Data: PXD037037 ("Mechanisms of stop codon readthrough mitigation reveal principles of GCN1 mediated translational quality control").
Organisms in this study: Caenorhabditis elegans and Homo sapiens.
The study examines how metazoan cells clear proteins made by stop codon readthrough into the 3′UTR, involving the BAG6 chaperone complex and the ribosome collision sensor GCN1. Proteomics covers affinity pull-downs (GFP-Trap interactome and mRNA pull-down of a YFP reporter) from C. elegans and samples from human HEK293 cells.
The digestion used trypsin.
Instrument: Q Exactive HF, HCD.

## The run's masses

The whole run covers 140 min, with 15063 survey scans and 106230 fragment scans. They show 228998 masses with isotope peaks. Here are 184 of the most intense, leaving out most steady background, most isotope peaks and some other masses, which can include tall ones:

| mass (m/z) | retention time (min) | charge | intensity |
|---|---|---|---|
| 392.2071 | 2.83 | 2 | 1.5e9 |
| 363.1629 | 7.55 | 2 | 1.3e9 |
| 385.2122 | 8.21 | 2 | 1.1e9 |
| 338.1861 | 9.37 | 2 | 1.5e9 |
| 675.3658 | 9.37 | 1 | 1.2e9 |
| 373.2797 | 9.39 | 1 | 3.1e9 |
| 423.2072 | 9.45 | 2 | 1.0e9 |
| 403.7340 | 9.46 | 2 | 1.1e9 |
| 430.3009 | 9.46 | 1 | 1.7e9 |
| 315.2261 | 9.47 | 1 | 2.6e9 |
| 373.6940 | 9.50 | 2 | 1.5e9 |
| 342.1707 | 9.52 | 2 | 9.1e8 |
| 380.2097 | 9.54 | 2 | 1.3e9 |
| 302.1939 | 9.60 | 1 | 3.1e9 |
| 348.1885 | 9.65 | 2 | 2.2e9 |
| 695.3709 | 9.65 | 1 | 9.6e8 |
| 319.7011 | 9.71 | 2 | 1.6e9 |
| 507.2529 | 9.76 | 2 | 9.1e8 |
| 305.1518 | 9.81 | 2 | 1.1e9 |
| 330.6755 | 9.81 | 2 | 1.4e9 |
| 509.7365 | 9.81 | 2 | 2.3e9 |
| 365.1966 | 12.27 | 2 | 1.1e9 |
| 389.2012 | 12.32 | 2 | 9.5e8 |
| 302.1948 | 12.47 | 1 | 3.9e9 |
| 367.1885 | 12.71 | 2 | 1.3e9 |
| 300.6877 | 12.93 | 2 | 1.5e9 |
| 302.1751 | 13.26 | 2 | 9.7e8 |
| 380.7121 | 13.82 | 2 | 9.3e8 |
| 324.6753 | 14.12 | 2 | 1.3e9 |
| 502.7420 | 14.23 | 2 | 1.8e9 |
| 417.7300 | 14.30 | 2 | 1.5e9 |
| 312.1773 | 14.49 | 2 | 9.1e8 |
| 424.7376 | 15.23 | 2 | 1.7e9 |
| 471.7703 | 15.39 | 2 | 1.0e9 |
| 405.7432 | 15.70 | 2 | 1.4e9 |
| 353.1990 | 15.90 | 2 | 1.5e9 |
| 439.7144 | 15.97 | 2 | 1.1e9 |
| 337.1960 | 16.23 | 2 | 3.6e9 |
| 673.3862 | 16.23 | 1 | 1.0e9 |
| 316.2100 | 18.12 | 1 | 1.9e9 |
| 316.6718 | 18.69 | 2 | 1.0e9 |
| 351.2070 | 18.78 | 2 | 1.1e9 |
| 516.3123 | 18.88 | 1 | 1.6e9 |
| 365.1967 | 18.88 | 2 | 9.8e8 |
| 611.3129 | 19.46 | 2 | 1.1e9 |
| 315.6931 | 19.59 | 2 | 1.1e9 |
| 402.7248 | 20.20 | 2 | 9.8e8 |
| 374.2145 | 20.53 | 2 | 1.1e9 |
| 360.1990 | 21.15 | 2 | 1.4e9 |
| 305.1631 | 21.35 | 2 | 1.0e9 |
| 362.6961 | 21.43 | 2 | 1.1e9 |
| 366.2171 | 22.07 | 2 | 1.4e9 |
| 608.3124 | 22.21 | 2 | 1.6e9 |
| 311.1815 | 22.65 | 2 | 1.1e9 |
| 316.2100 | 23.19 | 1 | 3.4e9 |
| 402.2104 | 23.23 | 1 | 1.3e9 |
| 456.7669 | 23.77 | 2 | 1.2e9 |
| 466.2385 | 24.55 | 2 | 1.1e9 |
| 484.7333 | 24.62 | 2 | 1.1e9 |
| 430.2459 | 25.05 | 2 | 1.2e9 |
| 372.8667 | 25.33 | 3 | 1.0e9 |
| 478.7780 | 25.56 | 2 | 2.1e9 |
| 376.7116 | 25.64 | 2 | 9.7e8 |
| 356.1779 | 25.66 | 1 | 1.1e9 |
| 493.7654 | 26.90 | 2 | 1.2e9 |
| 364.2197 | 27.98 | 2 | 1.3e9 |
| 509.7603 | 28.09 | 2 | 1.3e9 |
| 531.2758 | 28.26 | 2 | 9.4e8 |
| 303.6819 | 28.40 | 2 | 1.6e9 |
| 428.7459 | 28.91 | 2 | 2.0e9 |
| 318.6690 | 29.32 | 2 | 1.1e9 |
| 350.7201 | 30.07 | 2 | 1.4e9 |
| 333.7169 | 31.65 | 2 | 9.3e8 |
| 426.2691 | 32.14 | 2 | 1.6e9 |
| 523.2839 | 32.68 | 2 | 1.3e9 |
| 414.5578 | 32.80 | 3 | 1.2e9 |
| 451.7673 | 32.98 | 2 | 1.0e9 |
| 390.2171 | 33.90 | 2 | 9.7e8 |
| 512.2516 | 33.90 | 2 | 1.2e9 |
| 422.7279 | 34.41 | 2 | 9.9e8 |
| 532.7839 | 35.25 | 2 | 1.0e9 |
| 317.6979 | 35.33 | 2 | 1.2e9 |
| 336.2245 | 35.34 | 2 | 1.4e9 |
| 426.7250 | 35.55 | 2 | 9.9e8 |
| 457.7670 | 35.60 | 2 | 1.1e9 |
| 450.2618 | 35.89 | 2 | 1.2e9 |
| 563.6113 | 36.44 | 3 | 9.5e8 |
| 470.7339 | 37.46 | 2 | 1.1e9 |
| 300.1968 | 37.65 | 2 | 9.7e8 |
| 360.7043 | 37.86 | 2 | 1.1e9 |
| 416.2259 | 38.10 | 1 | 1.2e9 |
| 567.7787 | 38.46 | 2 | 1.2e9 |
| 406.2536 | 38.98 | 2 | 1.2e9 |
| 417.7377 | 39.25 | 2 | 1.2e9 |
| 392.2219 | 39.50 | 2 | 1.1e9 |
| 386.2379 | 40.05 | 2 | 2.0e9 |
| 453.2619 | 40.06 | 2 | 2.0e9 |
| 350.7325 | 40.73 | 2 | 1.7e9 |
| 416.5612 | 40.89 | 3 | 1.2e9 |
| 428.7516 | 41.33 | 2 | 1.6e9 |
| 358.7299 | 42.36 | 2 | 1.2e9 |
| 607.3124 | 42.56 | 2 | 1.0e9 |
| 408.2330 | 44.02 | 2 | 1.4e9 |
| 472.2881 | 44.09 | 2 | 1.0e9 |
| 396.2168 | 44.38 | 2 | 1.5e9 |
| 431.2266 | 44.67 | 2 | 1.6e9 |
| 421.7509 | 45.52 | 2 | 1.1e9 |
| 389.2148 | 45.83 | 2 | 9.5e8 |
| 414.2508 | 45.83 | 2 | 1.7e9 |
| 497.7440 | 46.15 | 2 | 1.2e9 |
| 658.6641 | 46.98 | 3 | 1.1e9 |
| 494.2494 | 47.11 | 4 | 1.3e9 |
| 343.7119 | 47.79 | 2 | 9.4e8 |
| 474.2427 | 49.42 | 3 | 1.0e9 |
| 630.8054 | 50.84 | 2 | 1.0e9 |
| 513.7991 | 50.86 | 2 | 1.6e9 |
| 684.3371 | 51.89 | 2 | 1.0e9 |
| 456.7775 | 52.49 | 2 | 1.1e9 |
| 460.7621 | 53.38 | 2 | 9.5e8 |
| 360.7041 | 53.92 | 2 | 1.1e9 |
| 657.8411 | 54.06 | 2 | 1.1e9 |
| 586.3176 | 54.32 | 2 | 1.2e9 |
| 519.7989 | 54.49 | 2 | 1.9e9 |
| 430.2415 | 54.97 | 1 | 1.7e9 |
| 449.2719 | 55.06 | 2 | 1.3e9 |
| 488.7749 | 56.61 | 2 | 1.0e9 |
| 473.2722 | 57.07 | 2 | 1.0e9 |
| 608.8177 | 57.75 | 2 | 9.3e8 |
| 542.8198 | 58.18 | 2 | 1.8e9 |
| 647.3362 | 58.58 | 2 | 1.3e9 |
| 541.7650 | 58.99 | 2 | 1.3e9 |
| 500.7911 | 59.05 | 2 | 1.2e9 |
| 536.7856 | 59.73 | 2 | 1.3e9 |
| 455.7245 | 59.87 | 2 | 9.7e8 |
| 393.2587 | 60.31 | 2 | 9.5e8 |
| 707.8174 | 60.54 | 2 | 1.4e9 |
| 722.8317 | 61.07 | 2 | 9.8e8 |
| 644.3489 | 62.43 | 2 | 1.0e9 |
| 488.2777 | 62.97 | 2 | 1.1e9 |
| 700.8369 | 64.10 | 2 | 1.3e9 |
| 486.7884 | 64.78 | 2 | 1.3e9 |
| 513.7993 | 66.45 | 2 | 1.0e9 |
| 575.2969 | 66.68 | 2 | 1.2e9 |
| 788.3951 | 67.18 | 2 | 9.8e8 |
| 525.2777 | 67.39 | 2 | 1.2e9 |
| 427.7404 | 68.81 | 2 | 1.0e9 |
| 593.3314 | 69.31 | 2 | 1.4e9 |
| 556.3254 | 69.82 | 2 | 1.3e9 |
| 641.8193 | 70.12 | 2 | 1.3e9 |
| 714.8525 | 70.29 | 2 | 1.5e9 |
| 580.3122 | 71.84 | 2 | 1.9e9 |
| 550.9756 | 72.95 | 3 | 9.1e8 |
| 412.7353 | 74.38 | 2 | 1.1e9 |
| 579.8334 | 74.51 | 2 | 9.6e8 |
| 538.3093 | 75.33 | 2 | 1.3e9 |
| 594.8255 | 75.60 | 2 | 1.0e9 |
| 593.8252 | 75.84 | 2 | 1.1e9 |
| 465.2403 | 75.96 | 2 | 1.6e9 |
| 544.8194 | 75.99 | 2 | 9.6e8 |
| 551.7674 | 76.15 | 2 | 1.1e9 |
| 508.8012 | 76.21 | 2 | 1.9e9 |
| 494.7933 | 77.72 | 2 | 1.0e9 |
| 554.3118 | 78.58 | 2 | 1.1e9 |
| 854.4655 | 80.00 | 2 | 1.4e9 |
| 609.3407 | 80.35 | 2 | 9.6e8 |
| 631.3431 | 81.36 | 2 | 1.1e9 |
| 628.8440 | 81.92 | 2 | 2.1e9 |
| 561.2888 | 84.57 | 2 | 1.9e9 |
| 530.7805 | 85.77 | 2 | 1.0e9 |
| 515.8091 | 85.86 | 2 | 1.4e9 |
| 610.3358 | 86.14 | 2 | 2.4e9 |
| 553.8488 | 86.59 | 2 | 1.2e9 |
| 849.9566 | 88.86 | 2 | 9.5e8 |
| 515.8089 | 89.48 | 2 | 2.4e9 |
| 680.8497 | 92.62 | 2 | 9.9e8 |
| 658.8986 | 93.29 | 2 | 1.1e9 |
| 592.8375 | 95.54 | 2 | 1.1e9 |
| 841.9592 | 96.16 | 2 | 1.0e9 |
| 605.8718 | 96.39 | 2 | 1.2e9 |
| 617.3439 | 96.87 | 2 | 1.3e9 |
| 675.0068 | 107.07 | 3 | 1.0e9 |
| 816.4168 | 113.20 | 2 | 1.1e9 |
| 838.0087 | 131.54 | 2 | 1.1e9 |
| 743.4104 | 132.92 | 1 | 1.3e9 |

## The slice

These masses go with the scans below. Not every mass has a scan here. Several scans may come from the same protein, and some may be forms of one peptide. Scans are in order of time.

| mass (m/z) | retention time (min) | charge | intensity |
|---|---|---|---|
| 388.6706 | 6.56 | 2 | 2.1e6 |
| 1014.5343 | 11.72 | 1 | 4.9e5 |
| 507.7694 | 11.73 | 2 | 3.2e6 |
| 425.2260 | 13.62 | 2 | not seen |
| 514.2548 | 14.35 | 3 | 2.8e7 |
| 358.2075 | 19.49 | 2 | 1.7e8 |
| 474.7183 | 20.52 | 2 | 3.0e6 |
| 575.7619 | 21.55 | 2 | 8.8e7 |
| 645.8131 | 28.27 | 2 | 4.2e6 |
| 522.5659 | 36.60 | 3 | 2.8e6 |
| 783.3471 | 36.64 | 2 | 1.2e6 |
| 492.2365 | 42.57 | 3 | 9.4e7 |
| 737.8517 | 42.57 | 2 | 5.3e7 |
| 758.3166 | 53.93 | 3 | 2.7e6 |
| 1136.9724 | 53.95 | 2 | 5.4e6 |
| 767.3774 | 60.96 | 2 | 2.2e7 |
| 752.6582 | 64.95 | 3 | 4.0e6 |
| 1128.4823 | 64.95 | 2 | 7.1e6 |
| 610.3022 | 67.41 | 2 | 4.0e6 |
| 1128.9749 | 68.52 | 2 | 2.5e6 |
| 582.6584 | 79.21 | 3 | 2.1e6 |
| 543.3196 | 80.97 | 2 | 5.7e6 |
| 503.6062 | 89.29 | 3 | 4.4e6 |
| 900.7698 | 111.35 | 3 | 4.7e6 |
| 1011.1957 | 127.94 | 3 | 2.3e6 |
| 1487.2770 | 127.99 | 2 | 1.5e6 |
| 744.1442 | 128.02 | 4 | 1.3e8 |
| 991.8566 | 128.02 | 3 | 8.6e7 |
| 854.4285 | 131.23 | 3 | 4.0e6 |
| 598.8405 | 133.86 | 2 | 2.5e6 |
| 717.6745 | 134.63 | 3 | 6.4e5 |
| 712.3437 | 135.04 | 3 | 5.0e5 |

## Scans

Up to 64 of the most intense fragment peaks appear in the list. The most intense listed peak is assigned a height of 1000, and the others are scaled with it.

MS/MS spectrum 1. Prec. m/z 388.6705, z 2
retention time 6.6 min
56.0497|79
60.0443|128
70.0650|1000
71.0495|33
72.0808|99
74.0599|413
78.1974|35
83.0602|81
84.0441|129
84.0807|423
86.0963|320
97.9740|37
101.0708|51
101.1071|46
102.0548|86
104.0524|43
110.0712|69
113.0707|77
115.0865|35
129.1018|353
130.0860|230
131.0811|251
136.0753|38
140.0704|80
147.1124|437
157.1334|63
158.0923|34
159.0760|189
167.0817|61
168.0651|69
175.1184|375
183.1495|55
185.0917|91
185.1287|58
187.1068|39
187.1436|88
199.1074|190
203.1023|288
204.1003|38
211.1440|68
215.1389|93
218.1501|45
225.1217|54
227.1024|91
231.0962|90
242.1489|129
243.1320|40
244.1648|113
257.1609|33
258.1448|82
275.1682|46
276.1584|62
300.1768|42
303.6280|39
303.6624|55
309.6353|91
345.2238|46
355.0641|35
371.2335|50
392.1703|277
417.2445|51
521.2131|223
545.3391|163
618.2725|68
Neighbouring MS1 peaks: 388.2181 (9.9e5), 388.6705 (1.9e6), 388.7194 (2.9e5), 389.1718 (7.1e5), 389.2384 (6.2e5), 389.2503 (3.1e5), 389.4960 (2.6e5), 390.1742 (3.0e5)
Explained peaks: y1 = 175.1184; y3 = 392.1703; y4 = 521.2131; y5^2 = 309.6353; b2 = 159.0760; y1-NH3 = 158.0923; a2 = 131.0811; immonium S = 60.0443; immonium P = 70.0650; immonium E-H2O = 84.0441; immonium E = 102.0548
Assignment: ASPEGC(cam)R 90%

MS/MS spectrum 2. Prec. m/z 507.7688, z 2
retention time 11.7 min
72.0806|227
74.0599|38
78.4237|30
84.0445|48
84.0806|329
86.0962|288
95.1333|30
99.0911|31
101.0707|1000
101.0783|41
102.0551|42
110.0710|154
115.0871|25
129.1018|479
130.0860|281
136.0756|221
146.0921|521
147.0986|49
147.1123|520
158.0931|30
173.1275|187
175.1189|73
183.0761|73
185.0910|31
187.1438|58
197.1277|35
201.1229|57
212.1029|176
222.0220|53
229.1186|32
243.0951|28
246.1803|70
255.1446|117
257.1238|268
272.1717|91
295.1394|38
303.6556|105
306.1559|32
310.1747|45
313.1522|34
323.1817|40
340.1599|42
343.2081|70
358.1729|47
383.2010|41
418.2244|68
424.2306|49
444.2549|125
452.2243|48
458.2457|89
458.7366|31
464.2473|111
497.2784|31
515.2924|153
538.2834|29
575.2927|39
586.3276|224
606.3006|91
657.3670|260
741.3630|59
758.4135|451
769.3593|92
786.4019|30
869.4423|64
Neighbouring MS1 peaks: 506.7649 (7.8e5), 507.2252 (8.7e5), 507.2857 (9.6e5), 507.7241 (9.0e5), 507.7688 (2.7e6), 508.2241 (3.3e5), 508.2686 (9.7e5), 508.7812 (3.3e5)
Explained peaks: y1 = 175.1189; y2 = 272.1717; y3 = 343.2081; y4 = 444.2549; y5 = 515.2924; y6 = 586.3276; y7 = 657.3670; y8 = 758.4135; b3 = 257.1238; b4 = 358.1729; y1-NH3 = 158.0931; y2-NH3 = 255.1446; y5-H2O = 497.2784; y9-NH3 = 869.4423; b4-H2O = 340.1599; a2 = 101.0707; immonium T = 74.0599; immonium Q-NH3 = 84.0445
Assignment: GAQTAAATAPR 99%

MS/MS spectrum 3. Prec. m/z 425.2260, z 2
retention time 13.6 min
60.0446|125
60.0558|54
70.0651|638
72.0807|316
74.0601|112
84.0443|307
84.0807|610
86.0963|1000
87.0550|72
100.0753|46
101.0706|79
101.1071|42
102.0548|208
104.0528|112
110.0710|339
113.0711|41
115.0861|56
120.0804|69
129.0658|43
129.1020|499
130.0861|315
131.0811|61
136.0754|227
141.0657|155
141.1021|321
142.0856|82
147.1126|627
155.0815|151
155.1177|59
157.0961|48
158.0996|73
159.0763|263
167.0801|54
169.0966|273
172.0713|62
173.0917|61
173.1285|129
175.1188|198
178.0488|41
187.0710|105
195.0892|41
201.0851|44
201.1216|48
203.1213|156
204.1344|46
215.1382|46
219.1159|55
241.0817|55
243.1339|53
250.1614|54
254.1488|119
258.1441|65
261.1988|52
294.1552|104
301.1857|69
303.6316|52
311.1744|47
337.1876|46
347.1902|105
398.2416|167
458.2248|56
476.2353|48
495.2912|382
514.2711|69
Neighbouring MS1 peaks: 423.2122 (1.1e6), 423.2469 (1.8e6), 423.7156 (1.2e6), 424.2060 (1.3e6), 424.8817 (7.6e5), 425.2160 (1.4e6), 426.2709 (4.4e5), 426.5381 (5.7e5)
Explained peaks: y1 = 147.1126; y2 = 204.1344; y3 = 301.1857; y4 = 398.2416; y5 = 495.2912; b2 = 187.0710; y1-H2O = 129.1020; y1-NH3 = 130.0861; a2 = 159.0763; immonium P = 70.0651; immonium E-H2O = 84.0443; immonium K-NH3 = 84.0807; immonium K = 101.1071; immonium E = 102.0548
Assignment: GEPAPPPGK 90%

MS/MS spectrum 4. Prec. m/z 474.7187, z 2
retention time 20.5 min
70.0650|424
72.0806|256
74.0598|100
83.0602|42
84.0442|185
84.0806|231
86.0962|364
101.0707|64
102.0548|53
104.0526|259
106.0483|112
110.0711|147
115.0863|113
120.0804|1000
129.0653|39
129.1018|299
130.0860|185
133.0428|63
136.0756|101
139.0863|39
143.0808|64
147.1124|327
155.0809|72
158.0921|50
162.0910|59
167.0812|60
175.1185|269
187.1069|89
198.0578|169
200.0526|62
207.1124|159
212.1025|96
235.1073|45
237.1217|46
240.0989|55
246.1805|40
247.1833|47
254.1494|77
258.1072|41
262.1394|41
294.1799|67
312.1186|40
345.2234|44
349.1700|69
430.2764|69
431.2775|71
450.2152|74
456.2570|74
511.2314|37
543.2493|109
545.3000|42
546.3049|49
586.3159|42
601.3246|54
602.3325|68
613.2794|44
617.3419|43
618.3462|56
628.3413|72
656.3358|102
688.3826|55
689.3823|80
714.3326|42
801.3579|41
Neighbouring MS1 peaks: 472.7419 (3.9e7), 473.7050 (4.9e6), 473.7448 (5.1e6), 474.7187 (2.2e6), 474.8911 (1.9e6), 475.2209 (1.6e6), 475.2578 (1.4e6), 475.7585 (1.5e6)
Explained peaks: y1 = 147.1124; y2 = 262.1394; y3 = 349.1700; y4 = 450.2152; y5 = 613.2794; y6 = 714.3326; y7 = 801.3579; b2 = 235.1073; y1-H2O = 129.1018; y1-NH3 = 130.0860; a2 = 207.1124; immonium T = 74.0598; immonium K-NH3 = 84.0806; immonium F = 120.0804; immonium Y = 136.0756
Assignment: FSTYTSDK 99%

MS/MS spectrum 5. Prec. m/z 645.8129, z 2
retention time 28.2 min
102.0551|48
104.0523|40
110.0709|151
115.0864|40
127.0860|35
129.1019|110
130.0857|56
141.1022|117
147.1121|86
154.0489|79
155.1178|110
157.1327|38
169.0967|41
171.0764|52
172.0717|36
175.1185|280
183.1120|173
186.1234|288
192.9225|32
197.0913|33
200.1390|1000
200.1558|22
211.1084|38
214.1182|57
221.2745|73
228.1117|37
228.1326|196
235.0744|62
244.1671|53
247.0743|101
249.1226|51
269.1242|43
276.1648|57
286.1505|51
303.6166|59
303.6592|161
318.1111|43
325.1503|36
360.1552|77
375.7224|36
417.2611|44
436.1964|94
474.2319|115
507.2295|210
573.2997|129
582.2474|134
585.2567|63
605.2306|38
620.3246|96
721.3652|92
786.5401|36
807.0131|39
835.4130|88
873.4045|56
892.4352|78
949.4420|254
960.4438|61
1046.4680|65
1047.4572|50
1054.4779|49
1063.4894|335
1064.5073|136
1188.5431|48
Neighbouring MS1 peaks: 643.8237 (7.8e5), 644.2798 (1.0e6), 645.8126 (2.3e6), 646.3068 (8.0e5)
Explained peaks: y1 = 175.1185; y2 = 276.1648; y3 = 436.1964; y4 = 507.2295; y5 = 620.3246; y6 = 721.3652; y7 = 835.4130; y8 = 892.4352; y9 = 949.4420; y10 = 1063.4894; b2 = 228.1326; y10-NH3 = 1046.4680; b2-NH3 = 211.1084; b3-NH3 = 325.1503; a2 = 200.1390; internal NG = 172.0717
Assignment: NINGGNTLAC(cam)TR 99%

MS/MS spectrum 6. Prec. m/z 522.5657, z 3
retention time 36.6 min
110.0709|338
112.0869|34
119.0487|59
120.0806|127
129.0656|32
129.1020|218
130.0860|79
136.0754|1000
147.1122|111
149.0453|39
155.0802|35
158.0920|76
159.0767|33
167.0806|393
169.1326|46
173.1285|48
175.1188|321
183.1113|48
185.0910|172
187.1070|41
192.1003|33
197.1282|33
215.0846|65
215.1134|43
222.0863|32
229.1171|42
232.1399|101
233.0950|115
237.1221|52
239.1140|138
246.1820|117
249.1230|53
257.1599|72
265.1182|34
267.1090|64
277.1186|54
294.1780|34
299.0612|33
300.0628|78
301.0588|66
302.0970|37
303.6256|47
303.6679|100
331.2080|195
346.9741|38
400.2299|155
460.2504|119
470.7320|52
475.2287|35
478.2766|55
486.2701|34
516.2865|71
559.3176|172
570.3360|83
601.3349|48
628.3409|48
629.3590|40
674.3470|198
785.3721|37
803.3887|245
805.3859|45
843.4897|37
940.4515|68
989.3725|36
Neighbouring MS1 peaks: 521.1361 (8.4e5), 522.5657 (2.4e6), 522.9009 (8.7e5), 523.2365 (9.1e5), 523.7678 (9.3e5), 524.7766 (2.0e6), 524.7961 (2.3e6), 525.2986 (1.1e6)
Explained peaks: y1 = 175.1188; y2 = 232.1399; y3 = 331.2080; y4 = 460.2504; y5 = 559.3176; y6 = 674.3470; y7 = 803.3887; y8 = 940.4515; y8^2 = 470.7320; y1-NH3 = 158.0920; y2-NH3 = 215.1134; y7-H2O = 785.3721; b8-H2O = 989.3725; a2 = 233.0950; internal VE = 229.1171; internal YT-CO = 237.1221; internal TH = 239.1140; internal YT = 265.1182; internal HE = 267.1090; immonium H = 110.0709; immonium R-NH3 = 112.0869; immonium Y = 136.0754
Assignment: EMYTTHEDVEVGR 99%

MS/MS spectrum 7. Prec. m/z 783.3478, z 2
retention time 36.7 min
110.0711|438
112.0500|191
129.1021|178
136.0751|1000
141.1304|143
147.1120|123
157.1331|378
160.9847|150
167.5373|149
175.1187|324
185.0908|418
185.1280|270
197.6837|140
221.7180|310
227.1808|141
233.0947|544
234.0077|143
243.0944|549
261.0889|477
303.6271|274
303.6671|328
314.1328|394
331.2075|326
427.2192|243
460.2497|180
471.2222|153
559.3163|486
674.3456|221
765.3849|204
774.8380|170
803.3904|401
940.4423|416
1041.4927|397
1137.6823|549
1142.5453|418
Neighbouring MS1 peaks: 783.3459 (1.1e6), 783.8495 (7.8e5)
The same neutral mass as scan 6, in a different charge state and at about the same time. Recurring here: scan 6's y1, y3, y4, y5, y6, y7 and y8.
Explained peaks: y1 = 175.1187; y3 = 331.2075; y4 = 460.2497; y5 = 559.3163; y6 = 674.3456; y7 = 803.3904; y8 = 940.4423; y9 = 1041.4927; y10 = 1142.5453; b2 = 261.0889; a2 = 233.0947; parent-NH3^2 = 774.8380; immonium H = 110.0711; immonium Y = 136.0751
Assignment: EMYTTHEDVEVGR 99%

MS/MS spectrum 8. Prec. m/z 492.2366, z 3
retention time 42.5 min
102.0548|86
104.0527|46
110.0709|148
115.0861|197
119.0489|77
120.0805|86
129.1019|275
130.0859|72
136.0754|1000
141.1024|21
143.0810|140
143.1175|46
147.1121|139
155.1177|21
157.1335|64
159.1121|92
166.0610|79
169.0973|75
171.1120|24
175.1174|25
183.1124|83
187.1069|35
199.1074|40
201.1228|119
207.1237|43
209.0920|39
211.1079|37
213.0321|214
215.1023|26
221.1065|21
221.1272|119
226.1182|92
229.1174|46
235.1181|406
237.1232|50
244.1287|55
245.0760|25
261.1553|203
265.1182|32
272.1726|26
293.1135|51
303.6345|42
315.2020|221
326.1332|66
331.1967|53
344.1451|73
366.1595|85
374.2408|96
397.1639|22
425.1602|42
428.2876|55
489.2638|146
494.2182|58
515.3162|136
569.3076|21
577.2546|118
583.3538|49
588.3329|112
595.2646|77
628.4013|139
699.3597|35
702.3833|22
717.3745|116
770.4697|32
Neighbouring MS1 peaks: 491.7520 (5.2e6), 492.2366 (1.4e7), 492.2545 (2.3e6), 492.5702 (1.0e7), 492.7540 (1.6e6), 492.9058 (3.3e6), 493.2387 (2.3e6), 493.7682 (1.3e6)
Explained peaks: y1 = 147.1121; y2 = 261.1553; y3 = 374.2408; y4 = 489.2638; y5 = 588.3329; y6 = 717.3745; b2 = 235.1181; b3 = 366.1595; b4 = 494.2182; b5 = 595.2646; y1-H2O = 129.1019; y1-NH3 = 130.0859; y2-NH3 = 244.1287; y6-H2O = 699.3597; b5-H2O = 577.2546; a2 = 207.1237; internal VD-CO = 187.1069; internal EV-CO = 201.1228; internal EV-H2O = 211.1079; internal VD = 215.1023; internal EV = 229.1174; internal TY-CO = 237.1232; internal TY = 265.1182; internal YE = 293.1135; internal EVD-H2O = 326.1332; internal EVD = 344.1451; internal HMQ = 397.1639; immonium E = 102.0548; immonium M = 104.0527; immonium H = 110.0709; immonium Y = 136.0754
Assignment: PHMQTYEVDLNK 99%

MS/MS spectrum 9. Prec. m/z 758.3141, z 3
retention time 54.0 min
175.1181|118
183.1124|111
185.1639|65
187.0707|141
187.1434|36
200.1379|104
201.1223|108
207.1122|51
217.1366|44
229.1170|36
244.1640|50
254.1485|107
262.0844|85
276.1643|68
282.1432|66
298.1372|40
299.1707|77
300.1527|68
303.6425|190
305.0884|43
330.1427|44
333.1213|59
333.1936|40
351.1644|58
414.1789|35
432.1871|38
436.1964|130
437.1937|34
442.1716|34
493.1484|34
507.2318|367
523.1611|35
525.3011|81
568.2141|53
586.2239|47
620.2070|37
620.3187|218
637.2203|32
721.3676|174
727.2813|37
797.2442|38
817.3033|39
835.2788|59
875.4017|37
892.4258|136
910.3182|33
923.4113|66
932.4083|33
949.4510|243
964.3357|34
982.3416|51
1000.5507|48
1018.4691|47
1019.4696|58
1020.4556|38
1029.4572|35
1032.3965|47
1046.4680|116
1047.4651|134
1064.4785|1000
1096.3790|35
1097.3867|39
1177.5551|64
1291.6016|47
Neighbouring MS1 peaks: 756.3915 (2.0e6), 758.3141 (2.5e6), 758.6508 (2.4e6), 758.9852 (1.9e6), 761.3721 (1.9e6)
Against scan 5, this peptide measures about 982.31 Da heavier. Recurring here: that scan's y1, y2, y3, y4, y5, y6, y8 and y9.
Explained peaks: y1 = 175.1181; y2 = 276.1643; y3 = 436.1964; y4 = 507.2318; y5 = 620.3187; y6 = 721.3676; y8 = 892.4258; y9 = 949.4510; y10 = 1064.4785; y11 = 1177.5551; y12 = 1291.6016; b2 = 187.0707; b3 = 300.1527; b9 = 982.3416; b10 = 1096.3790; y8-NH3 = 875.4017; y9-NH3 = 932.4083; y10-H2O = 1046.4680; b3-H2O = 282.1432; b4-H2O = 442.1716; b6-H2O = 586.2239; b8-H2O = 817.3033; b9-H2O = 964.3357; internal IN(deam)-CO = 201.1223; internal IN(deam) = 229.1170; internal M(ox)N = 262.0844; internal C(cam)GS = 305.0884; internal AM(ox)N = 333.1213; internal C(cam)AM(ox)N = 493.1484; y10-H2O M+1 = 1047.4651; b10 M+1 = 1097.3867
Assignment: EGIC(cam)GSC(cam)AM(ox)NIN(deam)GGNTLAC(cam)TR 99%

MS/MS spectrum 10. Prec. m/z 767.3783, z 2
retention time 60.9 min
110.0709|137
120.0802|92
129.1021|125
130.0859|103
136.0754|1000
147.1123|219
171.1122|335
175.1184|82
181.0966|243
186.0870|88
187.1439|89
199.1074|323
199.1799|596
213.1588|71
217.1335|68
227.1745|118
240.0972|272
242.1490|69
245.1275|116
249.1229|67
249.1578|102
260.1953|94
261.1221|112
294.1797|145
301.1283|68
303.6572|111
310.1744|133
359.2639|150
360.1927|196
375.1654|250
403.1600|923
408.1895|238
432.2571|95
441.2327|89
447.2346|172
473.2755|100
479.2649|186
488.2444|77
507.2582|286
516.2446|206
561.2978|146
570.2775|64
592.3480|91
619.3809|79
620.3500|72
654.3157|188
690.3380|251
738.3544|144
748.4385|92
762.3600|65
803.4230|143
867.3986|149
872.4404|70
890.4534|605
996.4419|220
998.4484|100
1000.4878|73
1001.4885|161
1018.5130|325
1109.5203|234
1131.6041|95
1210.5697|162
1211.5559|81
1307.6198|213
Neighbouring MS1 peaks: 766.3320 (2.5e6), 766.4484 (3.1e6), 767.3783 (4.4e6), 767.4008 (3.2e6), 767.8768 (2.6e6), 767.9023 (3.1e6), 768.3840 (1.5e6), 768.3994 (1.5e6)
Explained peaks: y1 = 147.1123; y3 = 432.2571; y4 = 561.2978; y5 = 690.3380; y6 = 803.4230; y7 = 890.4534; y8 = 1018.5130; y9 = 1131.6041; b2 = 240.0972; b3 = 403.1600; b4 = 516.2446; y1-H2O = 129.1021; y1-NH3 = 130.0859; y7-H2O = 872.4404; y8-NH3 = 1001.4885; a3 = 375.1654; internal LQ = 242.1490; immonium Y = 136.0754
Assignment: (pyro)-QQYLQSIEEREK 99%
Probably co-isolated: IIPTLEEYQHYK/2 at m/z 767.40, with b2 = 227.1745; y2 = 310.1744; y3 = 447.2346; y5 = 738.3544; y6 = 867.3986; y7 = 996.4419; y8 = 1109.5203; y9 = 1210.5697; y10 = 1307.6198

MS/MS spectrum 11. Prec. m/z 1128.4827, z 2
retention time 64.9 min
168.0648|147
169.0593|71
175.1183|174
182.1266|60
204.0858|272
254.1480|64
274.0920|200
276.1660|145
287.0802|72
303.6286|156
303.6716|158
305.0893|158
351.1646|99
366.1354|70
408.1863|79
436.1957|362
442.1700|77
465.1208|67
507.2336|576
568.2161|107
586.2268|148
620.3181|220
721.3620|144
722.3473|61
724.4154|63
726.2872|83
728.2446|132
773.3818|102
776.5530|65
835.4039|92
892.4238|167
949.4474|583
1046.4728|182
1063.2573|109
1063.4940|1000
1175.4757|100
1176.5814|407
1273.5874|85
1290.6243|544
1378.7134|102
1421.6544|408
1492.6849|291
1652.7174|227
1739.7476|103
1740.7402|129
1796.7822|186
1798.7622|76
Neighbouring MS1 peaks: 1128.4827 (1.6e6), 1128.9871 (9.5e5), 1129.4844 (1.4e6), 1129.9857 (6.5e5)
Compared with scan 5, the neutral mass is about 965.34 Da heavier. The peaks in common include that scan's y3, y4, y5, y6, y7, y8, y9 and y10.
Explained peaks: y1 = 175.1183; y2 = 276.1660; y3 = 436.1957; y4 = 507.2336; y5 = 620.3181; y6 = 721.3620; y7 = 835.4039; y8 = 892.4238; y9 = 949.4474; y10 = 1063.4940; y11 = 1176.5814; y12 = 1290.6243; y13 = 1421.6544; y14 = 1492.6849; y15 = 1652.7174; y16 = 1739.7476; y17 = 1796.7822; y10-NH3 = 1046.4728; y12-NH3 = 1273.5874; b2-H2O = 169.0593; b4-H2O = 442.1700; b6-H2O = 586.2268; b11-H2O = 1175.4757; internal C(cam)GS-H2O = 287.0802; internal C(cam)GS = 305.0893; internal C(cam)GSC(cam) = 465.1208; y16 M+1 = 1740.7402
Assignment: EGIC(cam)GSC(cam)AMNINGGNTLAC(cam)TR 99%

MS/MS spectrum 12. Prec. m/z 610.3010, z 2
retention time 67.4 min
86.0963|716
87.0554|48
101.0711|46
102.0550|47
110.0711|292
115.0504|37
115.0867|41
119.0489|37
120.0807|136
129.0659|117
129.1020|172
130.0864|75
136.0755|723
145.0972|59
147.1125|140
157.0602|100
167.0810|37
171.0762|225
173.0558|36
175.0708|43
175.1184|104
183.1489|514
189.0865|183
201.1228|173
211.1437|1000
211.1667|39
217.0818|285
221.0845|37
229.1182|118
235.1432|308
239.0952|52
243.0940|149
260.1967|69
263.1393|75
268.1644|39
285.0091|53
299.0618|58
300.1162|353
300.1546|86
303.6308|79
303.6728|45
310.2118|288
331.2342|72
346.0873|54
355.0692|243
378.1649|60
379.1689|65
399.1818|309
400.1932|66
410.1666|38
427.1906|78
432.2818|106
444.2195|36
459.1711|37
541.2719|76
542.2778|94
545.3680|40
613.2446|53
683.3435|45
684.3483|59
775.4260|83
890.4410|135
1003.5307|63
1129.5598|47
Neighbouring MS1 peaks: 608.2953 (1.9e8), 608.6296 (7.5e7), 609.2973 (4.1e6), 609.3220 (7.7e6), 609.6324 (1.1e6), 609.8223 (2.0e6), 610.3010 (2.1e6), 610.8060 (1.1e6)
Explained peaks: y1 = 147.1125; y2 = 260.1967; y3 = 331.2342; y4 = 432.2818; y5 = 545.3680; y7 = 775.4260; y8 = 890.4410; y9 = 1003.5307; b2 = 217.0818; y1-H2O = 129.1020; y1-NH3 = 130.0864; a2 = 189.0865; internal DDD = 346.0873; internal DLDD = 459.1711; immonium L/I = 86.0963
Assignment: TDLDDDITALK 90%

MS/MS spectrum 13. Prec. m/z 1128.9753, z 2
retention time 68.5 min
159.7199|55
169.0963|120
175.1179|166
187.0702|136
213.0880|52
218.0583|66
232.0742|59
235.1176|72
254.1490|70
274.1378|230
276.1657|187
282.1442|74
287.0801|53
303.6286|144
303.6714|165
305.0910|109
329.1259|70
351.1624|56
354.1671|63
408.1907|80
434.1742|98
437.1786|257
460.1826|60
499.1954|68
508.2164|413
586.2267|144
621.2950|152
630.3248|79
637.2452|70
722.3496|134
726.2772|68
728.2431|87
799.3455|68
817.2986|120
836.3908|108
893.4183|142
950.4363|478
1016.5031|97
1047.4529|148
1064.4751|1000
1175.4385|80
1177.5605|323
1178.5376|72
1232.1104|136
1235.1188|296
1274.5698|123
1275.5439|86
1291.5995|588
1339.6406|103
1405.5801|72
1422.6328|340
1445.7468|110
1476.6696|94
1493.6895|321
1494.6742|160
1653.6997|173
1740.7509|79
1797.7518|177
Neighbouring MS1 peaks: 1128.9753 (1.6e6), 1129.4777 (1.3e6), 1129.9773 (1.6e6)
Explained peaks: no ion series assigned
Assignment: no reliable match

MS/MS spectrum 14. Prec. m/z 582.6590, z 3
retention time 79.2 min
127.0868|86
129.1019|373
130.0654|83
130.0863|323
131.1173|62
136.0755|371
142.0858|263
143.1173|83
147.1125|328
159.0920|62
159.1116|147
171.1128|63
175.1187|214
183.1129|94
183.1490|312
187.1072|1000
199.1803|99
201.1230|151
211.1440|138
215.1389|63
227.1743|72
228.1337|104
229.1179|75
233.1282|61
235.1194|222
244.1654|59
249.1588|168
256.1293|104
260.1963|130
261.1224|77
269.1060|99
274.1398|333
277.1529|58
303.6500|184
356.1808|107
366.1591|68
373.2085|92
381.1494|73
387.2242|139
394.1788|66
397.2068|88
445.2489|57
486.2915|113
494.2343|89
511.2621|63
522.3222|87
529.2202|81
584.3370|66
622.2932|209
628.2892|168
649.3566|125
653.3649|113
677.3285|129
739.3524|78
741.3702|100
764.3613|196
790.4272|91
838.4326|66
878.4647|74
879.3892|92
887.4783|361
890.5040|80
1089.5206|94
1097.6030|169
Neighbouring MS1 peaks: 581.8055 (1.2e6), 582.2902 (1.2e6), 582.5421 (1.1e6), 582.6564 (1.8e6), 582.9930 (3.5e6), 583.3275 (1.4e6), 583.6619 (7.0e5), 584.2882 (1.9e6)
Explained peaks: y1 = 147.1125; y2 = 260.1963; y4 = 522.3222; y5 = 653.3649; y6 = 790.4272; y7 = 887.4783; b2 = 187.1072; b3 = 373.2085; b4 = 486.2915; b5 = 649.3566; y1-H2O = 129.1019; y1-NH3 = 130.0863; b3-NH3 = 356.1808; a2 = 159.1116; internal PHM = 366.1591; internal SK(cm)I = 387.2242; internal MYV = 394.1788; internal PHMY = 529.2202; internal PHMYV = 628.2892; internal PHMYVI = 741.3702; immonium Y = 136.0755
Assignment: VSK(cm)IYPLPHMYVIK 75%

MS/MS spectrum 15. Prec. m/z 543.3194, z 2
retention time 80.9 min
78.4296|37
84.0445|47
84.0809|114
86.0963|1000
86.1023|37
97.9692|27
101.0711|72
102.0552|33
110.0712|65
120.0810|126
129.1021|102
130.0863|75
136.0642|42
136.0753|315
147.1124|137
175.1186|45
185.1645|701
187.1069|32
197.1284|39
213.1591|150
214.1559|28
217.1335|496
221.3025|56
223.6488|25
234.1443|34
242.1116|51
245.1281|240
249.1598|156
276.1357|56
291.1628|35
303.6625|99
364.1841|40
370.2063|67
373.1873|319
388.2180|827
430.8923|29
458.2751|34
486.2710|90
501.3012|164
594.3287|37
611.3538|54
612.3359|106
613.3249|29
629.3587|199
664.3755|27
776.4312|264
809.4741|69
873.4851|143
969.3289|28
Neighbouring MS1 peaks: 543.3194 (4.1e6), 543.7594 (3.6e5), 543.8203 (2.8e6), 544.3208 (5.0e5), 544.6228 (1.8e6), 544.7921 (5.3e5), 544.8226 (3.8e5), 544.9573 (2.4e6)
Explained peaks: y1 = 147.1124; y2 = 234.1443; y3 = 291.1628; y4 = 388.2180; y5 = 501.3012; y6 = 629.3587; y7 = 776.4312; y8 = 873.4851; b2 = 213.1591; y1-H2O = 129.1021; y1-NH3 = 130.0863; y4-H2O = 370.2063; y6-H2O = 611.3538; y6-NH3 = 612.3359; a2 = 185.1645; internal VP = 197.1284; internal PF-CO = 217.1335; internal PGS = 242.1116; internal PF = 245.1281; internal FQ = 276.1357; internal PFQ = 373.1873; internal PFQL = 486.2710; immonium Q-NH3 = 84.0445; immonium K-NH3 = 84.0809; immonium L/I = 86.0963; immonium Q = 101.0711; immonium F = 120.0810
Assignment: LVPFQLPGSK 99%

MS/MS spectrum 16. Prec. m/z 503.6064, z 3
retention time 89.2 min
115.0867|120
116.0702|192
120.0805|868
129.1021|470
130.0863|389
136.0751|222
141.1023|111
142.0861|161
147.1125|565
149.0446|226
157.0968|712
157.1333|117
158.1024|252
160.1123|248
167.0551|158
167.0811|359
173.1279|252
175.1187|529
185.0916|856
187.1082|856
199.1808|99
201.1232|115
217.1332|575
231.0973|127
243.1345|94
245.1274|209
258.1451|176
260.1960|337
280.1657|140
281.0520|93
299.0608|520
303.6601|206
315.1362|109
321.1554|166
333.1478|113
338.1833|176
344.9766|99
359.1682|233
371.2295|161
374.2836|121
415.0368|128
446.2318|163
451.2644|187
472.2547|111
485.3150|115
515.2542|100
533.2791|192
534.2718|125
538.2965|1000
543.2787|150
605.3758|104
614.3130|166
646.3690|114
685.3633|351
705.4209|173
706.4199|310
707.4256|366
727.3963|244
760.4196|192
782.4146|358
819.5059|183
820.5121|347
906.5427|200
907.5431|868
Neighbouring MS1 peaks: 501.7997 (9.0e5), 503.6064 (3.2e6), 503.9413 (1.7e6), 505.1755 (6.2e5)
Explained peaks: y1 = 175.1187; y2 = 338.1833; y3 = 451.2644; y4 = 538.2965; y5 = 685.3633; y6 = 782.4146; b3 = 371.2295; b6 = 727.3963; y2-NH3 = 321.1554; a2 = 157.1333; internal K(cm)LQD = 543.2787; immonium F = 120.0805; immonium Y = 136.0751
Assignment: LAK(cm)LQDPFSLYR 65%

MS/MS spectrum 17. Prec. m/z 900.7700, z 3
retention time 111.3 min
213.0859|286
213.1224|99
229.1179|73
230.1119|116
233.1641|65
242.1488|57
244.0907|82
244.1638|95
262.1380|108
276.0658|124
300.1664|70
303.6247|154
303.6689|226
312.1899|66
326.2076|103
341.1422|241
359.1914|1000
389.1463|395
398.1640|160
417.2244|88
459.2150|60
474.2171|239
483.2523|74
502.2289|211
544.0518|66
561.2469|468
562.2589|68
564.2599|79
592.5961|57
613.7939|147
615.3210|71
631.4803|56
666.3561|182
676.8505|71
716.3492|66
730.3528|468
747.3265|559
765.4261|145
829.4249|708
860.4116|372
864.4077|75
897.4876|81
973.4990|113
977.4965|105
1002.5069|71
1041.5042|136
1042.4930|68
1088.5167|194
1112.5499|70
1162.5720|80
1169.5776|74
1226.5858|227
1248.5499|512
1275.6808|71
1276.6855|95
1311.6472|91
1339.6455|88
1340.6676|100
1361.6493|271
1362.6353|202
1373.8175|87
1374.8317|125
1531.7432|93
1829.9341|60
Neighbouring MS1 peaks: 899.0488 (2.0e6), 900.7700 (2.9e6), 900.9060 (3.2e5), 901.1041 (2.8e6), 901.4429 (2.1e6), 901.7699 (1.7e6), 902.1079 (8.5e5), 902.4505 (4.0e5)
Explained peaks: y2 = 262.1380; y3 = 359.1914; y4 = 474.2171; y5 = 561.2469; y6 = 747.3265; y7 = 860.4116; y8 = 973.4990; y9 = 1088.5167; y10 = 1248.5499; y11 = 1361.6493; y13 = 1531.7432; b3 = 417.2244; b5 = 615.3210; b6 = 730.3528; b7 = 829.4249; b9 = 1041.5042; b10 = 1169.5776; b11 = 1226.5858; b11^2 = 613.7939; b12 = 1339.6455; b15^2 = 864.4077; b17^2 = 977.4965; b6-CH4SO = 666.3561; b7-CH4SO = 765.4261; b20-H2O^2 = 1162.5720; internal PD = 213.0859; internal DL = 229.1179; internal DQ = 244.0907; internal C(cam)D = 276.0658; internal PDQ = 341.1422; internal LC(cam)D = 389.1463; internal PDQG = 398.1640; internal LLC(cam)D = 502.2289
Assignment: IM(ox)RPTDVPDQGLLC(cam)DLLWSDPDK 99%

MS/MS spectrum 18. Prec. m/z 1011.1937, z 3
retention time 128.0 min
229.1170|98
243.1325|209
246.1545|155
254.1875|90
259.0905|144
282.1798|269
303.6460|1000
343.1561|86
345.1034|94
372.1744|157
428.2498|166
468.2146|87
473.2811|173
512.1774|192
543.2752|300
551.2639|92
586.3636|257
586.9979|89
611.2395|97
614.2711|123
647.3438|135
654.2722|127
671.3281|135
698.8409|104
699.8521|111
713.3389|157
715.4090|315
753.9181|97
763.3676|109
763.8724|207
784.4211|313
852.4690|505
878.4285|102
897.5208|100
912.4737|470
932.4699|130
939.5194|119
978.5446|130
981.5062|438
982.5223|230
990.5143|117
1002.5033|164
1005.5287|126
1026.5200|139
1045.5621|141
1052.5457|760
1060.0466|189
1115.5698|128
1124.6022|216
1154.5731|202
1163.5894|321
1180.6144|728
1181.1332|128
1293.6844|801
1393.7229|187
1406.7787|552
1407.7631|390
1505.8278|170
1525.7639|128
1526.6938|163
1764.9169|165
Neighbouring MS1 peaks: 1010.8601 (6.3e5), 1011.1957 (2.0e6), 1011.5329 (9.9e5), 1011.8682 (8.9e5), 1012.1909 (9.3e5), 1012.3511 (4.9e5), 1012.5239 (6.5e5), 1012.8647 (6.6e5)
Explained peaks: y2 = 246.1545; y4 = 473.2811; y5 = 586.3636; y6 = 715.4090; y7 = 852.4690; y8 = 981.5062; y9 = 1052.5457; y10 = 1180.6144; y11 = 1293.6844; y11^2 = 647.3438; y12 = 1406.7787; y13 = 1505.8278; y19^2 = 1060.0466; b13^2 = 763.8724; b17^2 = 990.5143; b24^2 = 1393.7229; y10-NH3 = 1163.5894; y20-NH3^2 = 1115.5698; b2-H2O = 282.1798; parent-NH3^3 = 1005.5287; internal EV = 229.1170; internal LE = 243.1325; internal EE = 259.0905; internal LEE = 372.1744
Assignment: K(cm)LEDQLQGGQLEEVILQAEHELNLAR 35%

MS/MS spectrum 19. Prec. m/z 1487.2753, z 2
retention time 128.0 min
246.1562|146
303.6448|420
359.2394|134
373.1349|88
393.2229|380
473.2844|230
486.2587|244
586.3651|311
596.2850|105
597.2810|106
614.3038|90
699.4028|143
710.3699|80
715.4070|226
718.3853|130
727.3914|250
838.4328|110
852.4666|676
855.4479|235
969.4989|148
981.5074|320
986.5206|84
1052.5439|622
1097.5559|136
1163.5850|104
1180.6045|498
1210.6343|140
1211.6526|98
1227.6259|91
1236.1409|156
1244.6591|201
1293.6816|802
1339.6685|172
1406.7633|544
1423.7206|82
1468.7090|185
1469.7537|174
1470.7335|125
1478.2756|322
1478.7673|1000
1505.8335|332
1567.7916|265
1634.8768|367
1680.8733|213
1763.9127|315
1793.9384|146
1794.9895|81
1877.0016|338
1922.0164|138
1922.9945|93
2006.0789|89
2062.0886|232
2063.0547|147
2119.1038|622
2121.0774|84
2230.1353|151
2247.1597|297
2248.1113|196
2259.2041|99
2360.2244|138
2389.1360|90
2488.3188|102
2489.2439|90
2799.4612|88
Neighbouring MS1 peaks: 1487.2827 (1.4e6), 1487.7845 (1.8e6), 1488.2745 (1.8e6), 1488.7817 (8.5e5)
Explained peaks: y2 = 246.1562; y3 = 359.2394; y4 = 473.2844; y5 = 586.3651; y6 = 715.4070; y7 = 852.4666; y8 = 981.5074; y9 = 1052.5439; y10 = 1180.6045; y11 = 1293.6816; y12 = 1406.7633; y13 = 1505.8335; y14 = 1634.8768; y15 = 1763.9127; y16 = 1877.0016; y18 = 2062.0886; y19 = 2119.1038; y20 = 2247.1597; y21 = 2360.2244; y22 = 2488.3188; y22^2 = 1244.6591; b4 = 486.2587; b5 = 614.3038; b6 = 727.3914; b7 = 855.4479; b9 = 969.4989; b10 = 1097.5559; b11 = 1210.6343; b12 = 1339.6685; b13 = 1468.7090; b14 = 1567.7916; b15 = 1680.8733; b16 = 1793.9384; b17 = 1922.0164; b25 = 2799.4612; y10-NH3 = 1163.5850; y20-NH3 = 2230.1353; y22-NH3^2 = 1236.1409; b5-NH3 = 597.2810; b6-NH3 = 710.3699; b7-NH3 = 838.4328; a6 = 699.4028; parent-H2O^2 = 1478.2756; parent-NH3^2 = 1478.7673; internal EDQ = 373.1349
Assignment: KLEDQLQGGQLEEVILQAEHELNLAR 99%

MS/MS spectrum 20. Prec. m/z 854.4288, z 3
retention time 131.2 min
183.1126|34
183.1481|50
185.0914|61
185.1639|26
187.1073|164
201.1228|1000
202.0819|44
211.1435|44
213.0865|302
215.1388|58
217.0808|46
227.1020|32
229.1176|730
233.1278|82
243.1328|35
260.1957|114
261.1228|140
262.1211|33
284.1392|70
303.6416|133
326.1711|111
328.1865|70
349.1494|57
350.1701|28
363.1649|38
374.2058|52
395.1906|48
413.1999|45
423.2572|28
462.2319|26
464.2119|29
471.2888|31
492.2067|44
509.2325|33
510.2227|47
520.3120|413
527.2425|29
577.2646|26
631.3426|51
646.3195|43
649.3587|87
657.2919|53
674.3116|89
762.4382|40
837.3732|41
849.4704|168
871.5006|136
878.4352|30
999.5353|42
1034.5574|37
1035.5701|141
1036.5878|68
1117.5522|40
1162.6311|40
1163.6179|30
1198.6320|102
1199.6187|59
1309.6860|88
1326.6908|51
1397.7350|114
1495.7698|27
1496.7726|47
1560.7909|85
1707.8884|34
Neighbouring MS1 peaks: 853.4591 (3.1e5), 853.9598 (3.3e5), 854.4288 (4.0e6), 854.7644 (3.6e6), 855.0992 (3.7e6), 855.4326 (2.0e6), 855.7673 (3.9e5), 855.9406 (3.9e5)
Explained peaks: y2 = 260.1957; y3 = 423.2572; y4 = 520.3120; y5 = 649.3587; y6 = 762.4382; y7 = 849.4704; y8 = 1035.5701; y9 = 1198.6320; y10 = 1326.6908; y11 = 1397.7350; y12 = 1560.7909; y18^2 = 1117.5522; b2 = 229.1176; b3 = 328.1865; y5-H2O = 631.3426; a2 = 201.1228; internal PD-CO = 185.0914; internal SN = 202.0819; internal PD = 213.0865; internal IE-CO = 215.1388; internal EP = 227.1020; internal PY-CO = 233.1278; internal IE = 243.1328; internal PY = 261.1228; internal PDL = 326.1711; internal SNF = 349.1494; internal YK(cm) = 350.1701; internal YAQ = 363.1649; internal PYL = 374.2058; internal PDLS = 413.1999; internal LSNF = 462.2319; internal PDLSN = 527.2425; internal PDLSNF = 674.3116
Assignment: DLVPDLSNFYAQYK(cm)SIEPYLK 75%

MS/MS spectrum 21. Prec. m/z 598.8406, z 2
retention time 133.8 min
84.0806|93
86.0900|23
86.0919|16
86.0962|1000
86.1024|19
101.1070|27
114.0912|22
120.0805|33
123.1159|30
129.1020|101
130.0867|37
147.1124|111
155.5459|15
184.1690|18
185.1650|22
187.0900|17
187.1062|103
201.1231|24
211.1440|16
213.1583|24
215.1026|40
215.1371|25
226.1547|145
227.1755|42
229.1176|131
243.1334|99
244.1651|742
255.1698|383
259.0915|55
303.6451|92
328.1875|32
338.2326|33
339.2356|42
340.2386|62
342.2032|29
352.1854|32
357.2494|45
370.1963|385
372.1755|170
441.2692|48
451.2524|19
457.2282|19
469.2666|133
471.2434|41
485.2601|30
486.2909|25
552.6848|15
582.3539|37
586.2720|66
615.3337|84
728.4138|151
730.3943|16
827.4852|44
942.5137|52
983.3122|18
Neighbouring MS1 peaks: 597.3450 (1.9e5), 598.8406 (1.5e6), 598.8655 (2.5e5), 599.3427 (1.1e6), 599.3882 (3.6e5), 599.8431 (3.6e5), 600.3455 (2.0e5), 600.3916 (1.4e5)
Explained peaks: y1 = 147.1124; y2 = 244.1651; y3 = 357.2494; y4 = 486.2909; y5 = 615.3337; y6 = 728.4138; y7 = 827.4852; y8 = 942.5137; b2 = 255.1698; b3 = 370.1963; b4 = 469.2666; b5 = 582.3539; y1-H2O = 129.1020; y1-NH3 = 130.0867; y2-H2O = 226.1547; y3-H2O = 339.2356; b3-H2O = 352.1854; b4-H2O = 451.2524; a1 = 114.0912; a2 = 227.1755; a3 = 342.2032; a4 = 441.2692; internal VL-CO = 185.1650; internal DV-CO = 187.1062; internal LD-CO = 201.1231; internal IP = 211.1440; internal VL = 213.1583; internal DV = 215.1026; internal LE-CO = 215.1371; internal LD = 229.1176; internal LE = 243.1334; internal EE = 259.0915; internal LDV = 328.1875; internal LEE = 372.1755; internal DVLE = 457.2282; internal VLEE = 471.2434; internal LEEI = 485.2601; immonium K-NH3 = 84.0806; immonium L/I = 86.0962; immonium K = 101.1070
Assignment: (fo)-ILDVLEEIPK 85%

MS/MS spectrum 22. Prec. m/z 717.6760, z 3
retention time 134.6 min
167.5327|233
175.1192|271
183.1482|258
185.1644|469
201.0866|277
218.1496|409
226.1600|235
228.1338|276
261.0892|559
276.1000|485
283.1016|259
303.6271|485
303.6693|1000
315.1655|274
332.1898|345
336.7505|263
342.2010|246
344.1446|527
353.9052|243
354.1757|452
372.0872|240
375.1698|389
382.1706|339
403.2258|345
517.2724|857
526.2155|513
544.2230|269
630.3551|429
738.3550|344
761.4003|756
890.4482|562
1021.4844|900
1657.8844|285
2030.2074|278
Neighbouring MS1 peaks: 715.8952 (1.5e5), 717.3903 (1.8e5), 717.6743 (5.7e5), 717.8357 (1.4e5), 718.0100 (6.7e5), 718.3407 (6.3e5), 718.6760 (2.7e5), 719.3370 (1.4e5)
Explained peaks: y2 = 218.1496; y3 = 332.1898; y4 = 403.2258; y5 = 517.2724; y6 = 630.3551; y7 = 761.4003; y8 = 890.4482; y9 = 1021.4844; b2 = 201.0866; b5 = 544.2230; y3-NH3 = 315.1655; b5-H2O = 526.2155; b7-H2O = 738.3550; internal QV = 228.1338; internal ME = 261.0892; internal M(ox)Q = 276.1000; internal LDD = 344.1446; internal VM(ox)Q = 375.1698
Assignment: EALDDIVM(ox)QVMEMINANAK 98%

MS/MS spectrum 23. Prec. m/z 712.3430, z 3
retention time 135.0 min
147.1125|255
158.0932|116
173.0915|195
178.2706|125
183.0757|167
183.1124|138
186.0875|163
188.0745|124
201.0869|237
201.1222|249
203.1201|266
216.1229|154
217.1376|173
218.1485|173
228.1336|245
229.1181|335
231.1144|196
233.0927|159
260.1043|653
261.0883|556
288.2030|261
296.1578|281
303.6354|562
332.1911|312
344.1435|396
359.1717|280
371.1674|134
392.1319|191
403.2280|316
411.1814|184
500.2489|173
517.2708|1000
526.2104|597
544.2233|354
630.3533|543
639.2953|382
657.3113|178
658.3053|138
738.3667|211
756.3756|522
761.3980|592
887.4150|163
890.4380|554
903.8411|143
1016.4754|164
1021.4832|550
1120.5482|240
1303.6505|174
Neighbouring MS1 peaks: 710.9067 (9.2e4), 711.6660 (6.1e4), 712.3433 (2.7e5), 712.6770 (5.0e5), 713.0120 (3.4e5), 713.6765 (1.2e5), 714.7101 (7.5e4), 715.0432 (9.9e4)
Against scan 22, this peptide measures about 16.00 Da lighter. Recurring here: scan 22's y2, y3, y4, y5, y6, y7, y8 and y9.
Explained peaks: y1 = 147.1125; y2 = 218.1485; y3 = 332.1911; y4 = 403.2280; y5 = 517.2708; y6 = 630.3533; y7 = 761.3980; y8 = 890.4380; y9 = 1021.4832; y10 = 1120.5482; b2 = 201.0869; b5 = 544.2233; b6 = 657.3113; b7 = 756.3756; b8 = 887.4150; y2-NH3 = 201.1222; y5-NH3 = 500.2489; b2-H2O = 183.0757; b3-H2O = 296.1578; b4-H2O = 411.1814; b5-H2O = 526.2104; b6-H2O = 639.2953; b7-H2O = 738.3667; a2 = 173.0915; internal NA-CO = 158.0932; internal NA = 186.0875; internal VM-CO = 203.1201; internal QV = 228.1336; internal LD = 229.1181; internal VM = 231.1144; internal ME-CO = 233.0927; internal MQ = 260.1043; internal ME = 261.0883; internal LDD = 344.1435; internal VMQ = 359.1717; internal NANA = 371.1674; internal MEM = 392.1319
Assignment: EALDDIVMQVMEMINANAK 99%

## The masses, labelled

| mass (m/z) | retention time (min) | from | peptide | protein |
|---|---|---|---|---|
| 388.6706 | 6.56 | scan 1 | ASPEGC(cam)R | CHSY1 |
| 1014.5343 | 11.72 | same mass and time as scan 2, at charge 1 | GAQTAAATAPR | SDHB |
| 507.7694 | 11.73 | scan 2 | GAQTAAATAPR | SDHB |
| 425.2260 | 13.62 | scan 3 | GEPAPPPGK | ZC3H18 |
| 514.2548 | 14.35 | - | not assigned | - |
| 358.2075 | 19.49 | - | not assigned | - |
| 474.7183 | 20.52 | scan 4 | FSTYTSDK | ZC3H15 |
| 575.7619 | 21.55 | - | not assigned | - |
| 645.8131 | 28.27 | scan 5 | NINGGNTLAC(cam)TR | SDHB |
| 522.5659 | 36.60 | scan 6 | EMYTTHEDVEVGR | CHSY1 (or a close relative) |
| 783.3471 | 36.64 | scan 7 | EMYTTHEDVEVGR | CHSY1 (or a close relative) |
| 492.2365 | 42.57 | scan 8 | PHMQTYEVDLNK | SDHB |
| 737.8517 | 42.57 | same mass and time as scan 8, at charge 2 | PHMQTYEVDLNK | SDHB |
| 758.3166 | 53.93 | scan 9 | EGIC(cam)GSC(cam)AM(ox)NIN(deam)GGNTLAC(cam)TR | SDHB |
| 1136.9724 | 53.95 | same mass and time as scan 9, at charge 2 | EGIC(cam)GSC(cam)AM(ox)NIN(deam)GGNTLAC(cam)TR | SDHB |
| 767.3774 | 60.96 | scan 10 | (pyro)-QQYLQSIEEREK | SDHB |
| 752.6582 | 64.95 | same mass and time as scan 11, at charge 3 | EGIC(cam)GSC(cam)AMNINGGNTLAC(cam)TR | SDHB |
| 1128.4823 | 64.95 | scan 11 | EGIC(cam)GSC(cam)AMNINGGNTLAC(cam)TR | SDHB |
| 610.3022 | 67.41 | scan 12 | TDLDDDITALK | CDC73 |
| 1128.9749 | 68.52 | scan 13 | not assigned | - |
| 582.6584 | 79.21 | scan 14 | VSK(cm)IYPLPHMYVIK (uncertain) | SDHB, if the peptide is right |
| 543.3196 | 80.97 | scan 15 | LVPFQLPGSK | CHSY1 |
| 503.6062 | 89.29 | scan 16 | LAK(cm)LQDPFSLYR (uncertain) | SDHB, if the peptide is right |
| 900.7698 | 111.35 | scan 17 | IM(ox)RPTDVPDQGLLC(cam)DLLWSDPDK | PPP1CC (or a close relative) |
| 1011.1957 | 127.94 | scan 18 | K(cm)LEDQLQGGQLEEVILQAEHELNLAR (only a guess) | NDUFA5, if the peptide is right |
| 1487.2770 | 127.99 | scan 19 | KLEDQLQGGQLEEVILQAEHELNLAR | NDUFA5 |
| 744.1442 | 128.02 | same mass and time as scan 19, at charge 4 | KLEDQLQGGQLEEVILQAEHELNLAR | NDUFA5 |
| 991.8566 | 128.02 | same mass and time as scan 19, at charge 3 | KLEDQLQGGQLEEVILQAEHELNLAR | NDUFA5 |
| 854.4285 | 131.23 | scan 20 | DLVPDLSNFYAQYK(cm)SIEPYLK (uncertain) | SDHB, if the peptide is right |
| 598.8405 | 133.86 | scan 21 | (fo)-ILDVLEEIPK | NDUFA5 |
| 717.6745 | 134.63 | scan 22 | EALDDIVM(ox)QVMEMINANAK | CHSY1 |
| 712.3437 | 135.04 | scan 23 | EALDDIVMQVMEMINANAK | CHSY1 |

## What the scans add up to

- Scans 1, 6, 7, 15, 22 and 23: 4 peptides of Chondroitin sulfate synthase 1 (CHSY1, Q86X52, Homo sapiens). These scans cover residues 43-49, 245-257, 403-421 and 514-523 of its 802 residues. 1 of the peptides could also come from a close relative.
- Scans 2, 5, 8, 9, 10 and 11: 5 peptides of Succinate dehydrogenase [ubiquinone] iron-sulfur subunit, mitochondrial (SDHB, P21912, Homo sapiens). These scans cover residues 28-38, 56-67, 95-115 and 168-179 of its 280 residues. Scans 14, 16 and 20 may belong here too.
- Scans 19 and 21: 2 peptides of NADH dehydrogenase [ubiquinone] 1 alpha subcomplex subunit 5 (NDUFA5, Q16718, Homo sapiens). These scans cover residues 31-40 and 67-92 of its 116 residues. Scan 18 may belong here too.